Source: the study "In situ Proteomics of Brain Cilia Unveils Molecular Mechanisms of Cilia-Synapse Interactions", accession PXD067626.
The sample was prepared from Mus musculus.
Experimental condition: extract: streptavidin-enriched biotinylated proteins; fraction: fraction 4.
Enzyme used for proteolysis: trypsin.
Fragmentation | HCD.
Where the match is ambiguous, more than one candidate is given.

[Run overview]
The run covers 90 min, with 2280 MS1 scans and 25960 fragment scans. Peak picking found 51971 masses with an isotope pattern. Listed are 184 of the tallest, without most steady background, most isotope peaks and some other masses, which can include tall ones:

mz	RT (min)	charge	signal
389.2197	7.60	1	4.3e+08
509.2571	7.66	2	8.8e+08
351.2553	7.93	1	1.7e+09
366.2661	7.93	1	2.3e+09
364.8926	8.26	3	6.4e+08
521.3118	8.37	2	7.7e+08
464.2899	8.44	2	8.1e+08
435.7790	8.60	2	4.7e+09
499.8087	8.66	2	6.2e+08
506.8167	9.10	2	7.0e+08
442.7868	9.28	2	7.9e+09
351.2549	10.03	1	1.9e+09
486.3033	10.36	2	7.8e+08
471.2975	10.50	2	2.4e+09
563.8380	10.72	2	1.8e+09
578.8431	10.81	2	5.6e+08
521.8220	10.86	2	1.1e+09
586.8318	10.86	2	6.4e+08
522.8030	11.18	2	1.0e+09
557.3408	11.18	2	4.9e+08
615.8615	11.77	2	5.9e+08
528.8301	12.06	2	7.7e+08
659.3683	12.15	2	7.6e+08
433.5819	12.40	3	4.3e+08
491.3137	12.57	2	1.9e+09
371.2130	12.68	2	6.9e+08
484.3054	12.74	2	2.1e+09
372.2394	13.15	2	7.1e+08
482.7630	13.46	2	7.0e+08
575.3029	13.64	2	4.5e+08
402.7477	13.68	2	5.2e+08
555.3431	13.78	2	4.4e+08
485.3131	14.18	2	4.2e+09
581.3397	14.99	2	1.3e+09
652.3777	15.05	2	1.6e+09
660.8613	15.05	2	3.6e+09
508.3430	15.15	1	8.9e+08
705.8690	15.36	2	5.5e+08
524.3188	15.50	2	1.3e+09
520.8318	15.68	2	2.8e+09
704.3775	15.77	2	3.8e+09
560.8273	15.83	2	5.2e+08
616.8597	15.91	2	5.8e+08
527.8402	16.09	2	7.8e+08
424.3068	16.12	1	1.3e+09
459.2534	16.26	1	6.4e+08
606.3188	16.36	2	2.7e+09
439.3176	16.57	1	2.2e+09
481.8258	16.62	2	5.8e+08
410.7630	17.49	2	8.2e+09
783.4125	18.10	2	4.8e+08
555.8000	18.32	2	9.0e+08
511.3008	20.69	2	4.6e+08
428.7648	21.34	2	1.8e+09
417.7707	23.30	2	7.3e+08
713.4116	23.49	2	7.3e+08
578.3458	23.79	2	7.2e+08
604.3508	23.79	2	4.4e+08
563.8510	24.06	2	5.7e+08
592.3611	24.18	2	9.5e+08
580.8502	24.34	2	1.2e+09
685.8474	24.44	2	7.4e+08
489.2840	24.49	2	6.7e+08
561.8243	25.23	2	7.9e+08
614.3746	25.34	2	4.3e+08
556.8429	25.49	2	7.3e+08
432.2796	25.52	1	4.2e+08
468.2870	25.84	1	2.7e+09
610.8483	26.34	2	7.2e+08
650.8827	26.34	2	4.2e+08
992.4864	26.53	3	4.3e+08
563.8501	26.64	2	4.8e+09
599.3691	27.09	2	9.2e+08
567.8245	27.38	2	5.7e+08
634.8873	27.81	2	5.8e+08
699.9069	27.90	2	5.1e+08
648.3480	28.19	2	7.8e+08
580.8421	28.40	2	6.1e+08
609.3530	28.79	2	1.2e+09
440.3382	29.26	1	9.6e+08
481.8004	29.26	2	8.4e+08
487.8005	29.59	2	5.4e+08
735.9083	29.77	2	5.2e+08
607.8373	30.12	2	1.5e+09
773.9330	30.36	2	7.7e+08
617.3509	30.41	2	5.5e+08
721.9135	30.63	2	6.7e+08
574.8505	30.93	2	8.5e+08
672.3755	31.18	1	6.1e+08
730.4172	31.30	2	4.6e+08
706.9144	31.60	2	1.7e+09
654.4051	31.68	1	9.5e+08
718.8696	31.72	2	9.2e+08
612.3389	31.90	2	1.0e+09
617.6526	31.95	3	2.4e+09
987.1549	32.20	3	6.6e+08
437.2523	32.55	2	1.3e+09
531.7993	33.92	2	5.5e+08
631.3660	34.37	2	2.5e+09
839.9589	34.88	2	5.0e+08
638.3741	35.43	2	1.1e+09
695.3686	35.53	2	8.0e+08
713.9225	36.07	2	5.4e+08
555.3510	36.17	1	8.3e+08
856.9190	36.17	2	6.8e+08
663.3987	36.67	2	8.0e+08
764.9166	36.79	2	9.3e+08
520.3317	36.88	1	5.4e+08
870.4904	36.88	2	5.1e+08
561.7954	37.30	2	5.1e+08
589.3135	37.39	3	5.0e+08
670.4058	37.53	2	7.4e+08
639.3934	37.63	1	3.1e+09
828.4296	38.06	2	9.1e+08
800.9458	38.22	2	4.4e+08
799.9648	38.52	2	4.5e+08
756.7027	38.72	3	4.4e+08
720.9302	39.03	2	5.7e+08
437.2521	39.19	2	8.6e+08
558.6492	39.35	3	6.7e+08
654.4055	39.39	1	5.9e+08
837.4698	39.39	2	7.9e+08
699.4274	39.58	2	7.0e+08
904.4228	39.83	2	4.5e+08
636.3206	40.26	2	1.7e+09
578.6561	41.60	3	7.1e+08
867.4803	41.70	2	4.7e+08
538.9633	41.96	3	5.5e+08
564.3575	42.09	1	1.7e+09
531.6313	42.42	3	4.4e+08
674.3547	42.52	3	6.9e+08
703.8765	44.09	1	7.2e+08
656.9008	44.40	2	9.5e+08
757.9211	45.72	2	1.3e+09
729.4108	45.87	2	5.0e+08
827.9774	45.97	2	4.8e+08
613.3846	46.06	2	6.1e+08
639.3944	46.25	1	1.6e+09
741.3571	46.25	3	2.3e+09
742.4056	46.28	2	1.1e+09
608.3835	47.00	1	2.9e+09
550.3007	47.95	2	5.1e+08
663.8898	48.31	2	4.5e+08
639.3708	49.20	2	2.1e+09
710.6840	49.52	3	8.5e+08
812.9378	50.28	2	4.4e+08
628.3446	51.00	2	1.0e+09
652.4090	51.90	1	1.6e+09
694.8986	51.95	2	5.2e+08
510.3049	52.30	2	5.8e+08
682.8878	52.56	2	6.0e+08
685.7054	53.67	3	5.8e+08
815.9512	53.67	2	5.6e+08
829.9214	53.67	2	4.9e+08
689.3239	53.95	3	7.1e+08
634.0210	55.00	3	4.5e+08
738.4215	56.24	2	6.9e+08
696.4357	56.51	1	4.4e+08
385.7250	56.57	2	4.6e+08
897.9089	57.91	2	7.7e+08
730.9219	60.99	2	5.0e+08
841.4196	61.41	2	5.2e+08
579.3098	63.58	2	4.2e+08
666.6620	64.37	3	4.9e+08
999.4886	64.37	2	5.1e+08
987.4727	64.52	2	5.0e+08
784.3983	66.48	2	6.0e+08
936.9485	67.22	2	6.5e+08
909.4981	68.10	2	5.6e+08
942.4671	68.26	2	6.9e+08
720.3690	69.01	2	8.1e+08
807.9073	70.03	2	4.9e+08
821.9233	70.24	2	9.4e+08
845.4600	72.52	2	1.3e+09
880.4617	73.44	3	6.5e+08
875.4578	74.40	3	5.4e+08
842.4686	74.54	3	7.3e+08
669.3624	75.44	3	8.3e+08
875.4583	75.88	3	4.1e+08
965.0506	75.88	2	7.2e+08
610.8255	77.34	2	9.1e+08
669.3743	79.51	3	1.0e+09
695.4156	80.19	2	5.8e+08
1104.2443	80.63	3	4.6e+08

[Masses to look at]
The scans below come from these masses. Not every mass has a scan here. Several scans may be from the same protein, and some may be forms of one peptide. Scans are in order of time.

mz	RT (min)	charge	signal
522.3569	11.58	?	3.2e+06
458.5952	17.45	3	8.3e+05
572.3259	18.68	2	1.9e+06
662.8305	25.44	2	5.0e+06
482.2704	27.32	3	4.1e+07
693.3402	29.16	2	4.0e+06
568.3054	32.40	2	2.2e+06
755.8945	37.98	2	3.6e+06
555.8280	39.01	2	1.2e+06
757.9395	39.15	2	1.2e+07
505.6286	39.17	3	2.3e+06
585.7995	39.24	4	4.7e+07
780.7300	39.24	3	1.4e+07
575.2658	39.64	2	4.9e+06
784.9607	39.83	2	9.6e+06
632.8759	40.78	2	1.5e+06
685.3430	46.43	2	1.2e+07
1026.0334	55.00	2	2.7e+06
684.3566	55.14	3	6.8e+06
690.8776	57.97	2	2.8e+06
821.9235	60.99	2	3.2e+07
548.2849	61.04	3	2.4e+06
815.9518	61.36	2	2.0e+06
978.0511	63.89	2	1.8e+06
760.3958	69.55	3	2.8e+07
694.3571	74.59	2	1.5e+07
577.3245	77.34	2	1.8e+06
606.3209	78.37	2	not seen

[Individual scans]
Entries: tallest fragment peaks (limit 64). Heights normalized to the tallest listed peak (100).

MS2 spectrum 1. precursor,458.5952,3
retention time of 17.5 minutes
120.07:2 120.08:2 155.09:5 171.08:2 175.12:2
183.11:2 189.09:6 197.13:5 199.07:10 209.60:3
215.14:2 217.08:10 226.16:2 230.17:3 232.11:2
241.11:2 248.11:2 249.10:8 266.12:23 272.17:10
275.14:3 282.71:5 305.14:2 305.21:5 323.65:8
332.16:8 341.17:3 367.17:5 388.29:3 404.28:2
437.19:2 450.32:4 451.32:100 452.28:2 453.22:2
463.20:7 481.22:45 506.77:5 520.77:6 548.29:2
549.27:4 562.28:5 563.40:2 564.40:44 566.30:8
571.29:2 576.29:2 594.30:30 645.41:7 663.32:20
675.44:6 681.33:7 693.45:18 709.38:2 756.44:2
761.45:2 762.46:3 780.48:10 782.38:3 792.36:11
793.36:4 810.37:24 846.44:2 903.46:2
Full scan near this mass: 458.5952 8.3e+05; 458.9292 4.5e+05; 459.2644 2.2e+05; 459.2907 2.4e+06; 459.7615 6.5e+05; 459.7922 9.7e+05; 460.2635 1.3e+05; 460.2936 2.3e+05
Sequences that fit:
#1 HQTNISELK[TMTpro]	high, 99%
Matched peaks: [(189.09, "int. SE-28"), (199.07, "int. SE-18"), (217.08, "int. SE"), (226.16, "y1(2+)"), (232.11, "b4-18(2+)"), (241.11, "b4(2+)"), (248.11, "b2-18"), (249.10, "b2-17"), (266.12, "b2"), (282.71, "y2(2+)"), (305.21, "whole tag"), (332.16, "b6-18(2+)"), (341.17, "b6(2+)"), (367.17, "b3"), (451.32, "y1"), (453.22, "a4"), (463.20, "b4-18"), (481.22, "b4"), (564.40, "y2"), (566.30, "a5"), (576.29, "b5-18"), (594.30, "b5"), (663.32, "b6-18"), (675.44, "y3-18"), (681.33, "b6"), (693.45, "y3"), (762.46, "y4-18"), (780.48, "y4"), (782.38, "a7"), (792.36, "b7-18"), (793.36, "b7-17"), (810.37, "b7")]

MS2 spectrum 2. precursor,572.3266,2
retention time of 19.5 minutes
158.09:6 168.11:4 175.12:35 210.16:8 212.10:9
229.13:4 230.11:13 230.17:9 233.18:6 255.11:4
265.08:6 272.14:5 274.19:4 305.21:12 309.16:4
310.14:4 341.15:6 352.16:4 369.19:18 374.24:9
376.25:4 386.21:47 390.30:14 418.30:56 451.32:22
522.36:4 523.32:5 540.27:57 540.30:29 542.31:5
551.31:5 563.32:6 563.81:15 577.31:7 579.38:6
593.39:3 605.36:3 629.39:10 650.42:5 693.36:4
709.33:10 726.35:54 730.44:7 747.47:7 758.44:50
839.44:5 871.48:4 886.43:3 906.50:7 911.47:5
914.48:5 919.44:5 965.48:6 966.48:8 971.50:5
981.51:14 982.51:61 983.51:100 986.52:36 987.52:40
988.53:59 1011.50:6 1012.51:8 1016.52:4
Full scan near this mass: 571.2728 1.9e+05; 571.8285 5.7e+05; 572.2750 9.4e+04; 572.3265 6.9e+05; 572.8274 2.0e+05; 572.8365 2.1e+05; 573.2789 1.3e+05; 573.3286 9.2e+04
Sequences that fit:
#1 [TMTpro]-LPNEPNR	medium, 80%
Matched peaks: [(158.09, "y1-17"), (175.12, "y1"), (272.14, "y2-17"), (305.21, "whole tag"), (341.15, "int. PNE"), (369.19, "y3-17"), (386.21, "y3"), (390.30, "a1"), (418.30, "b1"), (563.32, "parent-18(2+)"), (563.81, "parent-17(2+)"), (629.39, "b3"), (709.33, "y6-17"), (726.35, "y6"), (730.44, "a4"), (758.44, "b4")]

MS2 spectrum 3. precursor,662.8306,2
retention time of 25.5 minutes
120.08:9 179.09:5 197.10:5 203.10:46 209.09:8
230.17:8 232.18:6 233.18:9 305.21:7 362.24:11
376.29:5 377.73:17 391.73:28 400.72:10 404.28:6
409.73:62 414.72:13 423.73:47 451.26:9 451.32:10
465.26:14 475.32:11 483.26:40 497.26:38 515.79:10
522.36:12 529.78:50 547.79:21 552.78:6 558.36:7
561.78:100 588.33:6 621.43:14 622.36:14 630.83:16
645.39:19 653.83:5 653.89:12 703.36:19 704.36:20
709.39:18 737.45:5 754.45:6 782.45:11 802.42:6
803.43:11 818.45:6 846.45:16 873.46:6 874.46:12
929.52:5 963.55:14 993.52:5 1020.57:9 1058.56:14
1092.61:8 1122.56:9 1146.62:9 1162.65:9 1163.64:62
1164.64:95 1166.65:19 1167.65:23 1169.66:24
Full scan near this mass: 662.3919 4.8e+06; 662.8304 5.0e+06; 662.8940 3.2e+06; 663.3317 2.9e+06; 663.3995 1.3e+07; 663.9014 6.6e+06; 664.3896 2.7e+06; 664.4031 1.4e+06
Sequences that fit:
#1 [TMTpro]-VAM[Oxidation]SHFEPS	high, 99%
Matched peaks: [(120.08, "immonium F"), (203.10, "y2"), (305.21, "whole tag"), (376.29, "a1"), (404.28, "b1"), (414.72, "b5-18(2+)"), (423.73, "b5(2+)"), (475.32, "b2"), (497.26, "b6(2+)"), (552.78, "b7-18(2+)"), (558.36, "b3-64"), (561.78, "b7(2+)"), (622.36, "b3"), (630.83, "parent-64(2+)"), (645.39, "b4-64"), (653.83, "parent-18(2+)"), (709.39, "b4"), (782.45, "b5-64"), (818.45, "a5"), (846.45, "b5"), (929.52, "b6-64"), (993.52, "b6"), (1058.56, "b7-64"), (1122.56, "b7")]

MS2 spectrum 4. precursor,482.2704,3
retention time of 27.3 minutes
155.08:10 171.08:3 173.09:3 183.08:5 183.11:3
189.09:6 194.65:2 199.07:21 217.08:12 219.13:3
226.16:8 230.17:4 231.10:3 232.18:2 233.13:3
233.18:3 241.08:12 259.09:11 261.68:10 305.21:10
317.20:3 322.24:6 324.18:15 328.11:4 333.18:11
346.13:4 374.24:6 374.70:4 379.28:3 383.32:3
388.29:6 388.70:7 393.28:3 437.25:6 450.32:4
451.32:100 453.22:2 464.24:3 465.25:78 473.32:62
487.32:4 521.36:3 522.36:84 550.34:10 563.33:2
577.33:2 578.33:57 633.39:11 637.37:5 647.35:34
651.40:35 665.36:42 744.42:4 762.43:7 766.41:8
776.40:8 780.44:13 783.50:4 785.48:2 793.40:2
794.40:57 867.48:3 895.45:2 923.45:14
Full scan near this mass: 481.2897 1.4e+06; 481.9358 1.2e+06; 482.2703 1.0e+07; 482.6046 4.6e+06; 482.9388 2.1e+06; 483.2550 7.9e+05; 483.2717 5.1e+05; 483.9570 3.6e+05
Sequences that fit:
#1 [TMTpro]-NVM[Oxidation]EEAK[TMTpro]	high, 98%
Matched peaks: [(226.16, "y1(2+)"), (231.10, "int. EE-28"), (241.08, "int. EE-18"), (259.09, "int. EE"), (261.68, "y2(2+)"), (305.21, "whole tag"), (317.20, "y3-18(2+)"), (451.32, "y1"), (464.24, "y5(2+)"), (522.36, "y2"), (633.39, "y3-18"), (637.37, "a3"), (647.35, "b3-18"), (651.40, "y3"), (665.36, "b3"), (762.43, "y4-18"), (766.41, "a4"), (776.40, "b4-18"), (780.44, "y4"), (794.40, "b4"), (895.45, "a5"), (923.45, "b5")]

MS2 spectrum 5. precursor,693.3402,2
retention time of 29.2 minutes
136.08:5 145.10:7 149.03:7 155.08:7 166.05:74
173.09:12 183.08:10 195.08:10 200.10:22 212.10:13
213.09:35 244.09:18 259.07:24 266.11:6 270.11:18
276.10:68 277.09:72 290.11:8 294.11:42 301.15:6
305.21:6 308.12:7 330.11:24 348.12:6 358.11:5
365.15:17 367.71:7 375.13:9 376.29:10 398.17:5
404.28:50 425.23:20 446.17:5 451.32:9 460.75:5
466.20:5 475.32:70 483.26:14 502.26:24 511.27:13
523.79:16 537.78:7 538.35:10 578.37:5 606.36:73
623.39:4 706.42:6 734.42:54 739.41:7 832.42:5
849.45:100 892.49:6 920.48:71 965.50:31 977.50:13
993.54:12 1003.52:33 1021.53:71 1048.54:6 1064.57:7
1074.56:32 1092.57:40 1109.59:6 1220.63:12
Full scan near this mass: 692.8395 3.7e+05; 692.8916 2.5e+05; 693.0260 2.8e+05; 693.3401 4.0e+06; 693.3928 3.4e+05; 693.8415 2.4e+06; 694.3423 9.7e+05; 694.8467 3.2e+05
Sequences that fit:
#1 [TMTpro]-VAMQDATAQM[Oxidation]	high, 99%
Matched peaks: [(145.10, "int. AT-28"), (155.08, "int. AT-18"), (166.05, "y1"), (173.09, "int. AT"), (200.10, "int. AQ"), (244.09, "int. QD"), (276.10, "y2-18"), (277.09, "y2-17"), (294.11, "y2"), (301.15, "y3-64"), (305.21, "whole tag"), (348.12, "y3-17"), (365.15, "y3"), (375.13, "int. MQD"), (376.29, "a1"), (404.28, "b1"), (446.17, "int. AMQD"), (466.20, "y4"), (475.32, "b2"), (578.37, "a3"), (606.36, "b3"), (706.42, "a4"), (734.42, "b4"), (832.42, "b5-17"), (849.45, "b5"), (892.49, "a6"), (920.48, "b6"), (993.54, "a7"), (1003.52, "b7-18"), (1021.53, "b7"), (1064.57, "a8"), (1074.56, "b8-18"), (1092.57, "b8"), (1220.63, "b9")]

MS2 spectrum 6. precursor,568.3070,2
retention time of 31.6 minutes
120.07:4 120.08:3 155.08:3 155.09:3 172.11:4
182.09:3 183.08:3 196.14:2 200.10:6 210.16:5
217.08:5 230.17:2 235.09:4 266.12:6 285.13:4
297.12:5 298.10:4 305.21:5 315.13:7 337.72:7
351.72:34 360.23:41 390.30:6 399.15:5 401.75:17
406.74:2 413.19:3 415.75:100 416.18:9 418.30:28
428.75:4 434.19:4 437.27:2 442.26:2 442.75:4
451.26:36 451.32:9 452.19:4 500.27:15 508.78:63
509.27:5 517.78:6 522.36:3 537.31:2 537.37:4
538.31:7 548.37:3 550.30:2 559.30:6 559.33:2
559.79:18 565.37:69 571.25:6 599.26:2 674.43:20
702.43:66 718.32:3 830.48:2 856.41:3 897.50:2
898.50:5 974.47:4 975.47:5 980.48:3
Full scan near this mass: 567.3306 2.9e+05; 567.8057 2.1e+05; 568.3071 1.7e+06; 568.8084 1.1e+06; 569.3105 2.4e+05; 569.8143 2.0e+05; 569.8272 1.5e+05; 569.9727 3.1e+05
Sequences that fit:
#1 [TMTpro]-IFHQADT	high, 98%
Matched peaks: [(120.07, "y1"), (120.08, "immonium F"), (172.11, "int. QA-28"), (200.10, "int. QA"), (217.08, "y2-18"), (235.09, "y2"), (266.12, "int. HQ"), (285.13, "int. FH"), (305.21, "whole tag"), (315.13, "int. QAD"), (390.30, "a1"), (406.74, "b4-18(2+)"), (413.19, "int. FHQ"), (415.75, "b4(2+)"), (416.18, "y4-18"), (418.30, "b1"), (434.19, "y4"), (442.26, "b5-18(2+)"), (442.75, "b5-17(2+)"), (451.26, "b5(2+)"), (452.19, "int. HQAD"), (500.27, "b6-17(2+)"), (508.78, "b6(2+)"), (537.37, "a2"), (559.30, "parent-18(2+)"), (559.79, "parent-17(2+)"), (565.37, "b2"), (571.25, "y5"), (674.43, "a3"), (702.43, "b3"), (718.32, "y6"), (830.48, "b4")]

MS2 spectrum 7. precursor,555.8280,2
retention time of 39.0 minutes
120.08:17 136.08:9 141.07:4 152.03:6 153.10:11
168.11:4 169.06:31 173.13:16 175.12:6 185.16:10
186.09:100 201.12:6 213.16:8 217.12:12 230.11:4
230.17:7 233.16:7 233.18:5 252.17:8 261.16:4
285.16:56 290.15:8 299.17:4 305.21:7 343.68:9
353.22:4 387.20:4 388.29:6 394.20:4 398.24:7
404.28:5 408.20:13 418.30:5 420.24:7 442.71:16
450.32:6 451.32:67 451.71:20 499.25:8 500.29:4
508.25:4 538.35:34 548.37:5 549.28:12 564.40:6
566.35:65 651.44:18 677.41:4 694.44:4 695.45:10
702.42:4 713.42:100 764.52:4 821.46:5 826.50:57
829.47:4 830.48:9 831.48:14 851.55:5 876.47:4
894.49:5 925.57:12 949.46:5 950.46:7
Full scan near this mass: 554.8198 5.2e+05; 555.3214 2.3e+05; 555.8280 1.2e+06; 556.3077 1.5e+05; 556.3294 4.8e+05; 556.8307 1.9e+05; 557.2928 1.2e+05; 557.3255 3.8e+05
Sequences that fit:
#1 GQVLFDK[TMTpro]	high, 98%
Matched peaks: [(120.08, "immonium F"), (169.06, "b2-17"), (185.16, "int. VL-28"), (186.09, "b2"), (213.16, "int. VL"), (233.16, "int. LF-28"), (261.16, "int. LF"), (285.16, "b3"), (305.21, "whole tag"), (398.24, "b4"), (451.32, "y1"), (566.35, "y2"), (713.42, "y3"), (826.50, "y4"), (925.57, "y5")]

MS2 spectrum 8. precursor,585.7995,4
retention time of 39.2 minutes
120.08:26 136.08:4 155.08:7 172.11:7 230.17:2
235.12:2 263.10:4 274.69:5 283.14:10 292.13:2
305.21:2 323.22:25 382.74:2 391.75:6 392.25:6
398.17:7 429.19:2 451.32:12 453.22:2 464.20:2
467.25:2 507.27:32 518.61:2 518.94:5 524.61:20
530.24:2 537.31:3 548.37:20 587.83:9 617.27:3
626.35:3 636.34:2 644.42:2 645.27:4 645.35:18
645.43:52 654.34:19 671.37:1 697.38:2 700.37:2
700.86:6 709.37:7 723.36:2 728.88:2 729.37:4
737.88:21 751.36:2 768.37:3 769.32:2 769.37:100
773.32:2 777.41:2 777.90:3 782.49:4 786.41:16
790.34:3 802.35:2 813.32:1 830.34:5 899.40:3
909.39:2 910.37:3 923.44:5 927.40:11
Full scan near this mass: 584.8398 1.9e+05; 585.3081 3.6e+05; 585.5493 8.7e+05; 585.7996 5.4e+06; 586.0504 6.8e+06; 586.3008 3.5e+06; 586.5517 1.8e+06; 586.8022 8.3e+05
Sequences that fit:
#1 [TMTpro]-SDFDPGQDTYQHPPK[TMTpro]	high, 99%
Matched peaks: [(120.08, "immonium F"), (136.08, "immonium Y"), (155.08, "int. PG"), (235.12, "int. HP"), (263.10, "int. DF"), (274.69, "y2(2+)"), (283.14, "int. PGQ"), (292.13, "int. YQ"), (305.21, "whole tag"), (323.22, "y3(2+)"), (391.75, "y4(2+)"), (392.25, "b1"), (398.17, "int. DPGQ"), (429.19, "int. YQH"), (451.32, "y1"), (507.27, "b2"), (524.61, "y11(3+)"), (530.24, "int. TYQH"), (537.31, "y6(2+)"), (548.37, "y2"), (587.83, "y7(2+)"), (626.35, "a3"), (636.34, "b3-18"), (645.35, "y8(2+)"), (645.43, "y3"), (654.34, "b3"), (700.37, "y9-18(2+)"), (700.86, "y9-17(2+)"), (709.37, "y9(2+)"), (728.88, "y10-18(2+)"), (729.37, "y10-17(2+)"), (737.88, "y10(2+)"), (751.36, "b4-18"), (769.37, "b4"), (777.41, "y11-18(2+)"), (777.90, "y11-17(2+)"), (782.49, "y4"), (786.41, "y11(2+)"), (923.44, "b6")]

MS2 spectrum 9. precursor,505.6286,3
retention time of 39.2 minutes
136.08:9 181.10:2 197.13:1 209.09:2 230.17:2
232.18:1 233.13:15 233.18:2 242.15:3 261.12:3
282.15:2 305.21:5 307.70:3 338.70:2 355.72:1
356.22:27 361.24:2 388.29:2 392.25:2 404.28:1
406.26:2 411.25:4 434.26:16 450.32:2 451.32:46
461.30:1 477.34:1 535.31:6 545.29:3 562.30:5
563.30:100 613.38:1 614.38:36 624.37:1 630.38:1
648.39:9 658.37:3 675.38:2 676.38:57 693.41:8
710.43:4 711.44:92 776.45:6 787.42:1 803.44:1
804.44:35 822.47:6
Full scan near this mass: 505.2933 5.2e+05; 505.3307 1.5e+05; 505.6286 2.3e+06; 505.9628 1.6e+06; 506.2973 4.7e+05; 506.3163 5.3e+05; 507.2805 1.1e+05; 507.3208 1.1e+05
Sequences that fit:
#1 [TMTpro]-EELQPYK[TMTpro]	high, 99%
Matched peaks: [(136.08, "immonium Y"), (233.13, "int. PY-28"), (242.15, "int. LQ"), (261.12, "int. PY"), (305.21, "whole tag"), (307.70, "y2(2+)"), (356.22, "y3(2+)"), (406.26, "a1"), (434.26, "b1"), (451.32, "y1"), (535.31, "a2"), (545.29, "b2-18"), (563.30, "b2"), (614.38, "y2"), (648.39, "a3"), (658.37, "b3-18"), (676.38, "b3"), (711.44, "y3"), (776.45, "a4"), (787.42, "b4-17"), (804.44, "b4"), (822.47, "y4-17")]

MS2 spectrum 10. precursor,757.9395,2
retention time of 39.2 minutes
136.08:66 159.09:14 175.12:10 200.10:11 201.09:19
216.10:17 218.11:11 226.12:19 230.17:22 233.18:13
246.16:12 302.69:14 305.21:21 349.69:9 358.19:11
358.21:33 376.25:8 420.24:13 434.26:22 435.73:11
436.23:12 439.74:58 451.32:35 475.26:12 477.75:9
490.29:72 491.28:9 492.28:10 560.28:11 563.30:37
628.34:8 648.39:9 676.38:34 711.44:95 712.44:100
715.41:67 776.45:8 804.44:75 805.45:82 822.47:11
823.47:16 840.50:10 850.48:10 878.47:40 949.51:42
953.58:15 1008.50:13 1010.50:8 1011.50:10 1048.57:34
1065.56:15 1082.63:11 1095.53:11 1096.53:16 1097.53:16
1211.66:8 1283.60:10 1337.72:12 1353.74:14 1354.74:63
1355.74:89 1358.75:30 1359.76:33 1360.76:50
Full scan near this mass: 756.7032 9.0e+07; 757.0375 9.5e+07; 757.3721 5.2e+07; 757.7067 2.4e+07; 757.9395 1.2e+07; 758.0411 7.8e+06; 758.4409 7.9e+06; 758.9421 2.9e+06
Same neutral mass as scan 9, at another charge and at about the same time. The peaks in common include that scan's b1, b2, b3, b4, y1 and y3.
Sequences that fit:
#1 [TMTpro]-EELQPYK[TMTpro]	fairly high, 90%
Matched peaks: [(136.08, "immonium Y"), (305.21, "whole tag"), (434.26, "b1"), (451.32, "y1"), (563.30, "b2"), (648.39, "a3"), (676.38, "b3"), (711.44, "y3"), (776.45, "a4"), (804.44, "b4"), (822.47, "y4-17")]

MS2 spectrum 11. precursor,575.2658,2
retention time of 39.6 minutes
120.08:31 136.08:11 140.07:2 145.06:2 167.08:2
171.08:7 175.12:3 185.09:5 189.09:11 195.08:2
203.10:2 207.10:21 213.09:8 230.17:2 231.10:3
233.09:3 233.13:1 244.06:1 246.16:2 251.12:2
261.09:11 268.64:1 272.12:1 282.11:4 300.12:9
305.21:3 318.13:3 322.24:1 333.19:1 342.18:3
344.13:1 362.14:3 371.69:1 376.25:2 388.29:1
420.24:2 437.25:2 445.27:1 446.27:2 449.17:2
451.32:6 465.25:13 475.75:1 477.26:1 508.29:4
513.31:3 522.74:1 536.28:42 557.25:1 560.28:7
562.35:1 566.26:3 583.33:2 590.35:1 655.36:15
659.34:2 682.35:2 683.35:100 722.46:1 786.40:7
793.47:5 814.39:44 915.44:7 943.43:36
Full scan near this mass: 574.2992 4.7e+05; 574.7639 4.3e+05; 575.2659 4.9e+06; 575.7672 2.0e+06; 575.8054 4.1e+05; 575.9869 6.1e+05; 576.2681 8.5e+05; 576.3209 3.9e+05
Sequences that fit:
#1 [TMTpro]-C[Carbamidomethyl]AFMETS	fairly high, 95%
Matched peaks: [(120.08, "immonium F"), (189.09, "y2-18"), (203.10, "int. ET-28"), (207.10, "y2"), (213.09, "int. ET-18"), (231.10, "int. ET"), (233.09, "int. ME-28"), (261.09, "int. ME"), (305.21, "whole tag"), (318.13, "y3-18"), (344.13, "int. MET-18"), (362.14, "int. MET"), (437.25, "a1"), (449.17, "y4-18"), (465.25, "b1"), (508.29, "a2"), (536.28, "b2"), (566.26, "parent-18(2+)"), (655.36, "a3"), (683.35, "b3"), (786.40, "a4"), (814.39, "b4"), (915.44, "a5"), (943.43, "b5")]

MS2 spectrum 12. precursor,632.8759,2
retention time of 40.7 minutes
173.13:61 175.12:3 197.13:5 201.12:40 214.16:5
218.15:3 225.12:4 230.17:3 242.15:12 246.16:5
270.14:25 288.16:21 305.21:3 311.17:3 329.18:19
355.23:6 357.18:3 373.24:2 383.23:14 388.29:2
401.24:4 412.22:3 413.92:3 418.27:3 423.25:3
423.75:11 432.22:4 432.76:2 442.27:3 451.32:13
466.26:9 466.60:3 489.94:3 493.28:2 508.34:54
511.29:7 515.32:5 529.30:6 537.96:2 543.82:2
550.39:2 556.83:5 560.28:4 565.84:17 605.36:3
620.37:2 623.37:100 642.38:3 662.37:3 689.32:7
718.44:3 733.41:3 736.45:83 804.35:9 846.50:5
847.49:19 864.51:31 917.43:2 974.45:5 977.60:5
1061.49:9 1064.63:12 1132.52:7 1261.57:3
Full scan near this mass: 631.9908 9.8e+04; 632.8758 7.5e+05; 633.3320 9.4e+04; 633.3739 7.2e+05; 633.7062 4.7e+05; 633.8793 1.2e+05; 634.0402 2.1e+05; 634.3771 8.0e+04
Sequences that fit:
#1 TVSLQIDGK[TMTpro]	high, 99%
Matched peaks: [(173.13, "a2"), (201.12, "b2"), (214.16, "int. LQ-28"), (242.15, "int. LQ"), (270.14, "b3-18"), (288.16, "b3"), (305.21, "whole tag"), (311.17, "int. SLQ-18"), (329.18, "int. SLQ"), (355.23, "int. LQI"), (357.18, "int. QID"), (373.24, "a4"), (383.23, "b4-18"), (401.24, "b4"), (423.75, "y5-18(2+)"), (432.76, "y5(2+)"), (442.27, "int. SLQI"), (451.32, "y1"), (508.34, "y2"), (511.29, "b5-18"), (529.30, "b5"), (605.36, "y3-18"), (623.37, "y3"), (642.38, "b6"), (718.44, "y4-18"), (736.45, "y4"), (846.50, "y5-18"), (847.49, "y5-17"), (864.51, "y5"), (977.60, "y6"), (1064.63, "y7")]

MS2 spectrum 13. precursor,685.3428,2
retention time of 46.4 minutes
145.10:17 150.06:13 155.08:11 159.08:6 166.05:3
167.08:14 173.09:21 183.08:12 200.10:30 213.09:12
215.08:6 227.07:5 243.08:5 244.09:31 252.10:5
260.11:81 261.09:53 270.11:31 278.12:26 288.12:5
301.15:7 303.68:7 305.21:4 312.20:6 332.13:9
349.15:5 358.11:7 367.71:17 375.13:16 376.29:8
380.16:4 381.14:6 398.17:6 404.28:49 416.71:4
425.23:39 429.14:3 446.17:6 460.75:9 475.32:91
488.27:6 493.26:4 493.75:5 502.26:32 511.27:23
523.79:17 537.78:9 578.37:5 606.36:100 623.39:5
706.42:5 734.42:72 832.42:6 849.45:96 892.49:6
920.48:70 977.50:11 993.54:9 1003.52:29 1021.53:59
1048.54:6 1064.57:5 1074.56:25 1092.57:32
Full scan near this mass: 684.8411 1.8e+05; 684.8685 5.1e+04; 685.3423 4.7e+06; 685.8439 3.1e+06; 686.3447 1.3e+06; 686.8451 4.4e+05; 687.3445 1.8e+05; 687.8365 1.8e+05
Relative to scan 5, this peptide measures about 15.99 Da lighter. Shared peaks include scan 5's b1, b2, b3, b4, b5, b6, b7 and b8. Moved by the same mass: that scan's y1 to 150.06, y2 to 278.12, y3 to 349.15.
Sequences that fit:
#1 [TMTpro]-VAMQDATAQM	high, 99%
Matched peaks: [(145.10, "int. AT-28"), (150.06, "y1"), (155.08, "int. AT-18"), (173.09, "int. AT"), (200.10, "int. AQ"), (244.09, "int. QD"), (260.11, "y2-18"), (261.09, "y2-17"), (270.11, "int. DAT-18"), (278.12, "y2"), (288.12, "int. DAT"), (301.15, "int. TAQ"), (305.21, "whole tag"), (332.13, "y3-17"), (349.15, "y3"), (375.13, "int. MQD"), (376.29, "a1"), (404.28, "b1"), (446.17, "int. AMQD"), (475.32, "b2"), (578.37, "a3"), (606.36, "b3"), (706.42, "a4"), (734.42, "b4"), (832.42, "b5-17"), (849.45, "b5"), (892.49, "a6"), (920.48, "b6"), (993.54, "a7"), (1003.52, "b7-18"), (1021.53, "b7"), (1064.57, "a8"), (1074.56, "b8-18"), (1092.57, "b8")]

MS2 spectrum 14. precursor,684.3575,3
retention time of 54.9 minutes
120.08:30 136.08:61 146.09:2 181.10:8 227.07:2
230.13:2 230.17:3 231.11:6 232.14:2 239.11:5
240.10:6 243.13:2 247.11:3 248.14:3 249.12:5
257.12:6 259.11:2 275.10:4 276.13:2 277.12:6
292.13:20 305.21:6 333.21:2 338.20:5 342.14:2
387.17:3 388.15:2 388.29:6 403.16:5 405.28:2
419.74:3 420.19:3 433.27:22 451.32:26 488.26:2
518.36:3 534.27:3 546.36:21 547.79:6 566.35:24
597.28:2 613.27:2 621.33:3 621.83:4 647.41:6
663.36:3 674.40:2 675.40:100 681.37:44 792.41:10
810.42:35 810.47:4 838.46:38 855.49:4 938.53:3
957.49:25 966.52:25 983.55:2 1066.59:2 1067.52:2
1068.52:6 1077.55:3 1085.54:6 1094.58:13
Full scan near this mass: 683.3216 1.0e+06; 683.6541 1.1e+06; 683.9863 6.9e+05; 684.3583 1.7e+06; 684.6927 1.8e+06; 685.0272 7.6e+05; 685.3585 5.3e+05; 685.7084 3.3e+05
Sequences that fit:
#1 [TMTpro]-QLEYQQFEDDK[TMTpro]	high, 99%
Matched peaks: [(120.08, "immonium F"), (136.08, "immonium Y"), (243.13, "int. LE"), (248.14, "int. QF-28"), (249.12, "int. FE-28"), (257.12, "int. QQ"), (259.11, "int. FE-18"), (276.13, "int. QF"), (277.12, "int. FE"), (292.13, "int. YQ"), (305.21, "whole tag"), (405.28, "a1"), (420.19, "int. YQQ"), (433.27, "b1"), (451.32, "y1"), (518.36, "a2"), (534.27, "y6-18(2+)"), (546.36, "b2"), (566.35, "y2"), (647.41, "a3"), (663.36, "y3-18"), (675.40, "b3"), (681.37, "y3"), (792.41, "y4-18"), (810.42, "y4"), (810.47, "a4"), (838.46, "b4"), (938.53, "a5"), (957.49, "y5"), (966.52, "b5"), (1066.59, "a6"), (1068.52, "y6-17"), (1077.55, "b6-17"), (1085.54, "y6"), (1094.58, "b6")]

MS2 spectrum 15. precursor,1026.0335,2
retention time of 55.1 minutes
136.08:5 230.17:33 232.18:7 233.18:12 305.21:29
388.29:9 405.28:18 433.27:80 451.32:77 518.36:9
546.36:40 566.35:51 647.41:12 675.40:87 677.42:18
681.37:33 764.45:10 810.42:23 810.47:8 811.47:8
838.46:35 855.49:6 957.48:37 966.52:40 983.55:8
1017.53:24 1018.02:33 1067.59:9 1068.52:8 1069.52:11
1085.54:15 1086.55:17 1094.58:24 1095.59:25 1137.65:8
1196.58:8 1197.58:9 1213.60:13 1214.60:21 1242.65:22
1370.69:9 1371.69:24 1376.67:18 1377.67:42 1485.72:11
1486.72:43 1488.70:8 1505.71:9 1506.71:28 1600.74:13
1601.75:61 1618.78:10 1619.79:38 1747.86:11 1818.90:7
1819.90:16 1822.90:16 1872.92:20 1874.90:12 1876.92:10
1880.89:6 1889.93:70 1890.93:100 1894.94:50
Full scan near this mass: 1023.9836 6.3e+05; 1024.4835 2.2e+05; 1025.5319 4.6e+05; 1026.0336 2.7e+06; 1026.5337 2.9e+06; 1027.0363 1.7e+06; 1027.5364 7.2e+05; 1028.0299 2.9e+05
Same neutral mass as scan 14, at another charge and at about the same time. Recurring here: scan 14's b5, b6, y1, y2, y3, y4, y5 and y6.
Sequences that fit:
#1 [TMTpro]-QLEYQQFEDDK[TMTpro]	high, 99%
Matched peaks: [(136.08, "immonium Y"), (305.21, "whole tag"), (405.28, "a1"), (433.27, "b1"), (451.32, "y1"), (518.36, "a2"), (546.36, "b2"), (566.35, "y2"), (647.41, "a3"), (675.40, "b3"), (681.37, "y3"), (810.42, "y4"), (810.47, "a4"), (811.47, "a4 13C"), (838.46, "b4"), (957.48, "y5"), (966.52, "b5"), (1068.52, "y6-17"), (1085.54, "y6"), (1086.55, "y6 13C"), (1094.58, "b6"), (1095.59, "b6 13C"), (1196.58, "y7-17"), (1197.58, "y7-17 13C"), (1213.60, "y7"), (1370.69, "b8"), (1376.67, "y8"), (1485.72, "b9"), (1505.71, "y9"), (1600.74, "b10"), (1618.78, "y10")]

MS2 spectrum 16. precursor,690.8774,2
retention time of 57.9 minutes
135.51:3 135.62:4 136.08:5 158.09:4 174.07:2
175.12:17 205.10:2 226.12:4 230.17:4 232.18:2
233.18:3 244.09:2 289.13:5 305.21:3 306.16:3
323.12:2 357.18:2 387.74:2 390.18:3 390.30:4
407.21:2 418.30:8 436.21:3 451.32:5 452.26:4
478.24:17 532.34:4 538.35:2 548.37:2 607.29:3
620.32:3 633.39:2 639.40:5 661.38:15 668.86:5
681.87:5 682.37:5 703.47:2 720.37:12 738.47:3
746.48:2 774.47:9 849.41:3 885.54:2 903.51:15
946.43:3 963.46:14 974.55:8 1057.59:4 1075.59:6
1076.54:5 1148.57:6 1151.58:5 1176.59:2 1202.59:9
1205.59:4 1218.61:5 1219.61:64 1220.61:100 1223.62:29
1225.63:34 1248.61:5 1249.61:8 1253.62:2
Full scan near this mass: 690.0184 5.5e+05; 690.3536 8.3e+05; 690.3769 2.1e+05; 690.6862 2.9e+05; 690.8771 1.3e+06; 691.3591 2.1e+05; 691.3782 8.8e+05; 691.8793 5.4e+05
Sequences that fit:
#1 [TMTpro]-LNEIEATMR	high, 99%
Matched peaks: [(158.09, "y1-17"), (175.12, "y1"), (289.13, "y2-17"), (305.21, "whole tag"), (306.16, "y2"), (357.18, "int. NEI"), (390.18, "y3-17"), (390.30, "a1"), (407.21, "y3"), (418.30, "b1"), (478.24, "y4"), (532.34, "b2"), (607.29, "y5"), (633.39, "a3"), (661.38, "b3"), (681.87, "parent-18(2+)"), (682.37, "parent-17(2+)"), (720.37, "y6"), (746.48, "a4"), (774.47, "b4"), (849.41, "y7"), (903.51, "b5"), (946.43, "y8-17"), (963.46, "y8"), (974.55, "b6"), (1057.59, "b7-18"), (1075.59, "b7")]

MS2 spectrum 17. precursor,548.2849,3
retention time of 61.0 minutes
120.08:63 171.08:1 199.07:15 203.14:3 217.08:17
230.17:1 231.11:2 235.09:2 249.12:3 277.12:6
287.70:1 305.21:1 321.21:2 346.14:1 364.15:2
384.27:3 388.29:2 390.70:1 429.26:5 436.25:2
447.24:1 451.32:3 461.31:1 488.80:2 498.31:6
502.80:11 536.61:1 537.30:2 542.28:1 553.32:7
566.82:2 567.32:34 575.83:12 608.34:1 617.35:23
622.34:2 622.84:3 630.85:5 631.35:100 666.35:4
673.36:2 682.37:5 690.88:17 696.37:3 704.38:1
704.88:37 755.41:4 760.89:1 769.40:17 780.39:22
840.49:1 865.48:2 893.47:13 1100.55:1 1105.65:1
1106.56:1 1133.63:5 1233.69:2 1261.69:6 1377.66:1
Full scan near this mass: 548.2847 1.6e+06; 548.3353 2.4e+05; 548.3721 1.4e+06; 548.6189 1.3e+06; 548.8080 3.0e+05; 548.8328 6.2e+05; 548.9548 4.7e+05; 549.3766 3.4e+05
Sequences that fit:
#1 [TMTpro]-IRPGEFEQFES	high, 99%
Matched peaks: [(120.08, "immonium F"), (217.08, "y2-18"), (235.09, "y2"), (249.12, "int. EF-28"), (277.12, "int. EF"), (287.70, "b2(2+)"), (305.21, "whole tag"), (364.15, "y3-18"), (429.26, "b5(2+)"), (502.80, "b6(2+)"), (542.28, "parent-18(3+)"), (567.32, "b7(2+)"), (622.34, "b8-18(2+)"), (622.84, "b8-17(2+)"), (631.35, "b8(2+)"), (696.37, "b9-17(2+)"), (704.88, "b9(2+)"), (760.89, "b10-17(2+)"), (769.40, "b10(2+)"), (840.49, "b5-17"), (1133.63, "b7"), (1233.69, "a8"), (1261.69, "b8")]

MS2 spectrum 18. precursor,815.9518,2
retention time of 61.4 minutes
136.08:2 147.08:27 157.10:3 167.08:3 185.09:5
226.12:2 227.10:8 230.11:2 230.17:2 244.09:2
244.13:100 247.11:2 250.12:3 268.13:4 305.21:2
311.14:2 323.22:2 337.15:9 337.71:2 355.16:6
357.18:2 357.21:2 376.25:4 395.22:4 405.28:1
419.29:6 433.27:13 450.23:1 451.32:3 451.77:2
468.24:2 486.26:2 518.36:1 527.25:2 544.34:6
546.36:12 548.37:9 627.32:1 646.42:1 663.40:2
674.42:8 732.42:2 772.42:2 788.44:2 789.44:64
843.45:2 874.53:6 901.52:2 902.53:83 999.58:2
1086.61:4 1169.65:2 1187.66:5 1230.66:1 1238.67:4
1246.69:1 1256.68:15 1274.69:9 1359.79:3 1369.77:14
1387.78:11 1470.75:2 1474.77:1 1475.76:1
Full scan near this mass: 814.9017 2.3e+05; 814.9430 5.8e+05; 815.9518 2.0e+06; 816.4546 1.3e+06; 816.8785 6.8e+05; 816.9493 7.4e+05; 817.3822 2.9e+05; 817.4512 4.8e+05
Sequences that fit:
#1 [TMTpro]-QIQDLPSTSLPQ	high, 99%
Matched peaks: [(147.08, "y1"), (157.10, "int. PS-28"), (167.08, "int. PS-18"), (185.09, "int. PS"), (226.12, "y2-18"), (227.10, "y2-17"), (244.09, "int. QD"), (244.13, "y2"), (305.21, "whole tag"), (357.18, "int. IQD"), (357.21, "y3"), (405.28, "a1"), (433.27, "b1"), (486.26, "int. PSTSL"), (518.36, "a2"), (546.36, "b2"), (646.42, "a3"), (674.42, "b3"), (772.42, "b4-17"), (789.44, "b4"), (874.53, "a5"), (902.53, "b5"), (999.58, "b6"), (1086.61, "b7"), (1169.65, "b8-18"), (1187.66, "b8"), (1246.69, "a9"), (1256.68, "b9-18"), (1274.69, "b9"), (1369.77, "b10-18"), (1387.78, "b10")]

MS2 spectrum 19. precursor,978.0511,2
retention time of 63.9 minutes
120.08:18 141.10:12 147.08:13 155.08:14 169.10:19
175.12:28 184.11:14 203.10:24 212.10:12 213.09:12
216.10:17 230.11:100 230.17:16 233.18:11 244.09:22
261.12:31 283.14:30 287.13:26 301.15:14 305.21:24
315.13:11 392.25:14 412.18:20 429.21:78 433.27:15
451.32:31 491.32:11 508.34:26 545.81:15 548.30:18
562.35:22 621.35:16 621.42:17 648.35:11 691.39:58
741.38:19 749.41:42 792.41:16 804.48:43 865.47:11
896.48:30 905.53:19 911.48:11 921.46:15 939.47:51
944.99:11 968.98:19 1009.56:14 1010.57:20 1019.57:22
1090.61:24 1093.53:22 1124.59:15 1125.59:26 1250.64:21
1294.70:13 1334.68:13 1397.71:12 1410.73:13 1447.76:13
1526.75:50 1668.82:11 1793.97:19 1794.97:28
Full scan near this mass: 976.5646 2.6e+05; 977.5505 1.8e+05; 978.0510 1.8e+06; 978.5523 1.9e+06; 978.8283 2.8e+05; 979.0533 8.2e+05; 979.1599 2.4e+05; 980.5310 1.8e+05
Sequences that fit:
#1 [TMTpro]-QDLSETDQLLGK[TMTpro]	fairly high, 90%
Matched peaks: [(305.21, "whole tag"), (433.27, "b1"), (451.32, "y1"), (491.32, "y2-17"), (508.34, "y2"), (548.30, "b2"), (621.42, "y3"), (1093.53, "b7"), (1334.68, "b9"), (1447.76, "b10")]

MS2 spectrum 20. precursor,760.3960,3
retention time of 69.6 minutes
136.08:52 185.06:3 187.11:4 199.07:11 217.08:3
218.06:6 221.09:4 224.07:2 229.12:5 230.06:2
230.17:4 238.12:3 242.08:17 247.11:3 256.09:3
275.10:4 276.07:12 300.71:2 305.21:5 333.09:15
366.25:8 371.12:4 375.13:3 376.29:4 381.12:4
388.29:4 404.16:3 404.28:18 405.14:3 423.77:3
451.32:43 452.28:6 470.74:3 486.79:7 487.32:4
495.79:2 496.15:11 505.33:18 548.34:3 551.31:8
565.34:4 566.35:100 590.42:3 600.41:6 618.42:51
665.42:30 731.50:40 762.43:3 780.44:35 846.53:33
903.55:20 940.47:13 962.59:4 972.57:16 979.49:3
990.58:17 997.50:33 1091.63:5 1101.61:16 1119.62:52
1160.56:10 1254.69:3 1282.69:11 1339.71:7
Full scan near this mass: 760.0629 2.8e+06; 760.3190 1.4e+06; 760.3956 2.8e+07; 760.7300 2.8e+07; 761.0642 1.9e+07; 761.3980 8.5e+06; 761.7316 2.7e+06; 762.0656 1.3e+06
Sequences that fit:
#1 [TMTpro]-VTLLDGSEYGC[Carbamidomethyl]DVDK[TMTpro]	high, 99%
Matched peaks: [(136.08, "immonium Y"), (199.07, "int. SE-18"), (217.08, "int. SE"), (218.06, "int. GC[Carbamidomethyl]"), (221.09, "int. YG"), (229.12, "int. LD"), (276.07, "int. C[Carbamidomethyl]D"), (305.21, "whole tag"), (333.09, "int. GC[Carbamidomethyl]D"), (375.13, "int. C[Carbamidomethyl]DV"), (376.29, "a1"), (381.12, "int. YGC[Carbamidomethyl]"), (404.28, "b1"), (451.32, "y1"), (470.74, "y5(2+)"), (487.32, "b2-18"), (496.15, "int. YGC[Carbamidomethyl]D"), (505.33, "b2"), (548.34, "y2-18"), (566.35, "y2"), (590.42, "a3"), (600.41, "b3-18"), (618.42, "b3"), (665.42, "y3"), (731.50, "b4"), (762.43, "y4-18"), (780.44, "y4"), (846.53, "b5"), (903.55, "b6"), (940.47, "y5"), (962.59, "a7"), (972.57, "b7-18"), (979.49, "y6-18"), (990.58, "b7"), (997.50, "y6"), (1091.63, "a8"), (1101.61, "b8-18"), (1119.62, "b8"), (1160.56, "y7"), (1254.69, "a9"), (1282.69, "b9"), (1339.71, "b10")]

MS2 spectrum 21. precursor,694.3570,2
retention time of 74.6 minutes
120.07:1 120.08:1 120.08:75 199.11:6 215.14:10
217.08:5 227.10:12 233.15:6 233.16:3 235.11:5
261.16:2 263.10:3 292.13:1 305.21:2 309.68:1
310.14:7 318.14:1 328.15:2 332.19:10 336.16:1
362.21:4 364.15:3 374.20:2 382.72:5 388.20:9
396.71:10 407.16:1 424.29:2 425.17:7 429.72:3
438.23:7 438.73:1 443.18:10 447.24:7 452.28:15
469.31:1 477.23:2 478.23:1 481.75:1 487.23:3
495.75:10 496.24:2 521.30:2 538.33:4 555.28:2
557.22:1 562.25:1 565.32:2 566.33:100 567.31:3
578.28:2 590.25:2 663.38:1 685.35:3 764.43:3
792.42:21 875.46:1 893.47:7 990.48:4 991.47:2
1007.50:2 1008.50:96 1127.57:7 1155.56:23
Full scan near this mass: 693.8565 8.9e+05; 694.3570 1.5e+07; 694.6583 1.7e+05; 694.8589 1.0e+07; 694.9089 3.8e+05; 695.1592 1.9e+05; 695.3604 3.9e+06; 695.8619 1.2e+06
Sequences that fit:
#1 [TMTpro]-FNPETDFLT	high, 99%
Matched peaks: [(120.07, "y1"), (120.08, "immonium F"), (199.11, "int. PE-28"), (215.14, "y2-18"), (217.08, "int. TD"), (227.10, "int. PE"), (233.15, "y2"), (233.16, "int. FL-28"), (235.11, "int. DF-28"), (261.16, "int. FL"), (263.10, "int. DF"), (305.21, "whole tag"), (310.14, "int. PET-18"), (328.15, "int. PET"), (362.21, "y3-18"), (364.15, "int. TDF"), (424.29, "a1"), (443.18, "int. PETD"), (452.28, "b1"), (477.23, "y4-18"), (538.33, "a2"), (566.33, "b2"), (578.28, "y5-18"), (590.25, "int. PETDF"), (663.38, "b3"), (685.35, "parent-18(2+)"), (764.43, "a4"), (792.42, "b4"), (875.46, "b5-18"), (893.47, "b5"), (990.48, "b6-18"), (991.47, "b6-17"), (1008.50, "b6"), (1127.57, "a7"), (1155.56, "b7")]

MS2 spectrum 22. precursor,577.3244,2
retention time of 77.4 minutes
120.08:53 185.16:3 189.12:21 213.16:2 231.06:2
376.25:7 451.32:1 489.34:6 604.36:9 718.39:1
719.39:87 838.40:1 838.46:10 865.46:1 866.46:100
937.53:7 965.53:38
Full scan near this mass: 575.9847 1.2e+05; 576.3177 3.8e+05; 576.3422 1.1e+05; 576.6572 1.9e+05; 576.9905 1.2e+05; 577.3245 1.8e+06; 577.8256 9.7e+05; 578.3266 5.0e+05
Sequences that fit:
#1 [TMTpro]-ALDDFVLG	high, 99%
Matched peaks: [(120.08, "immonium F"), (185.16, "int. VL-28"), (189.12, "y2"), (213.16, "int. VL"), (231.06, "int. DD"), (376.25, "b1"), (489.34, "b2"), (604.36, "b3"), (719.39, "b4"), (838.46, "a5"), (866.46, "b5"), (937.53, "a6"), (965.53, "b6")]

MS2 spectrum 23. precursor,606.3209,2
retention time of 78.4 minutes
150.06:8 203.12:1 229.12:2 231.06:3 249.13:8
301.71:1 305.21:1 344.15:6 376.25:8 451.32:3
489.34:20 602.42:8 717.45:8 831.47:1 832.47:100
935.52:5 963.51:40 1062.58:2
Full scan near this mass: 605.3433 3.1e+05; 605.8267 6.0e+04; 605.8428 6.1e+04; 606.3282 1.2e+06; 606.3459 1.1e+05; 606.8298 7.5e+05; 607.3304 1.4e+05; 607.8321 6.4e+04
Sequences that fit:
#1 [TMTpro]-AILDDMVM	high, 99%
Matched peaks: [(150.06, "y1"), (229.12, "int. LD"), (231.06, "int. DD"), (249.13, "y2"), (305.21, "whole tag"), (344.15, "int. LDD"), (376.25, "b1"), (489.34, "b2"), (602.42, "b3"), (717.45, "b4"), (832.47, "b5"), (935.52, "a6"), (963.51, "b6"), (1062.58, "b7")]

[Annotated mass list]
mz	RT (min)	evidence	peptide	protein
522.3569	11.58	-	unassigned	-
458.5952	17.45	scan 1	HQTNISELK[TMTpro]	Epb41l3
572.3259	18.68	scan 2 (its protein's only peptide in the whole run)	[TMTpro]-LPNEPNR (uncertain)	Dpp9, if the peptide is right (rests on one peptide)
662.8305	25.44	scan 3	[TMTpro]-VAM[Oxidation]SHFEPS	Aco2
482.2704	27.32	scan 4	[TMTpro]-NVM[Oxidation]EEAK[TMTpro]	Copb2
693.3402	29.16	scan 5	[TMTpro]-VAMQDATAQM[Oxidation]	Aco2
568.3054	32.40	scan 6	[TMTpro]-IFHQADT	Acsl6
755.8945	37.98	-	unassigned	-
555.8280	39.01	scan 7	GQVLFDK[TMTpro]	Epb41l3
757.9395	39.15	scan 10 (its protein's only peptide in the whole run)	[TMTpro]-EELQPYK[TMTpro]	Dnajc13 (rests on one peptide)
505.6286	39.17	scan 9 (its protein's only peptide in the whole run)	[TMTpro]-EELQPYK[TMTpro]	Dnajc13 (rests on one peptide)
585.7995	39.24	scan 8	[TMTpro]-SDFDPGQDTYQHPPK[TMTpro]	Aco2
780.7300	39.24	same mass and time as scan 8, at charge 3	[TMTpro]-SDFDPGQDTYQHPPK[TMTpro]	Aco2
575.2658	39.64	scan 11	[TMTpro]-C[Carbamidomethyl]AFMETS	Diras2 (or a close relative)
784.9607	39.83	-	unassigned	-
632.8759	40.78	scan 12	TVSLQIDGK[TMTpro]	Diras2
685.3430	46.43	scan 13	[TMTpro]-VAMQDATAQM	Aco2
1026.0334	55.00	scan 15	[TMTpro]-QLEYQQFEDDK[TMTpro]	Epb41l3
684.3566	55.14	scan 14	[TMTpro]-QLEYQQFEDDK[TMTpro]	Epb41l3
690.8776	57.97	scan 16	[TMTpro]-LNEIEATMR	Mical1
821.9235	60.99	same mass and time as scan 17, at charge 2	[TMTpro]-IRPGEFEQFES	Epb41l3
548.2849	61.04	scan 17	[TMTpro]-IRPGEFEQFES	Epb41l3
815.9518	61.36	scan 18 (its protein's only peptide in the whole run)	[TMTpro]-QIQDLPSTSLPQ	Chkb (rests on one peptide)
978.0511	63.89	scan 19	[TMTpro]-QDLSETDQLLGK[TMTpro]	Mical1
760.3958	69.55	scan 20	[TMTpro]-VTLLDGSEYGC[Carbamidomethyl]DVDK[TMTpro]	Epb41l3
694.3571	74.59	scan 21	[TMTpro]-FNPETDFLT	Aco2
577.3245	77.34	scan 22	[TMTpro]-ALDDFVLG	Praf2
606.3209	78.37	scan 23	[TMTpro]-AILDDMVM	Acsl6

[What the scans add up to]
- Scans 1, 7, 14, 15, 17 and 20: 5 peptides of Band 4.1-like protein 3 (Epb41l3, Q9WV92). These scans cover residues 84-94, 122-136, 140-146, 359-369 and 570-578 of its 929 residues.
- Scans 3, 5, 8, 13 and 21: 4 peptides of Aconitate hydratase, mitochondrial (Aco2, Q99KI0). These scans cover residues 32-40, 96-105, 507-515 and 535-549 of its 780 residues.
- Scans 6 and 23: 2 peptides of Long-chain-fatty-acid--CoA ligase 6 (Acsl6, Q91WC3). These scans cover residues 377-383 and 633-640 of its 697 residues.
- Scans 11 and 12: 2 peptides of GTP-binding protein Di-Ras2 (Diras2, Q5PR73). These scans cover residues 145-151 and 173-181 of its 199 residues. 1 of the peptides could also come from a close relative.
- Scans 16 and 19: 2 peptides of [F-actin]-monooxygenase MICAL1 (Mical1, Q8VDP3). These scans cover residues 311-322 and 922-930 of its 1048 residues.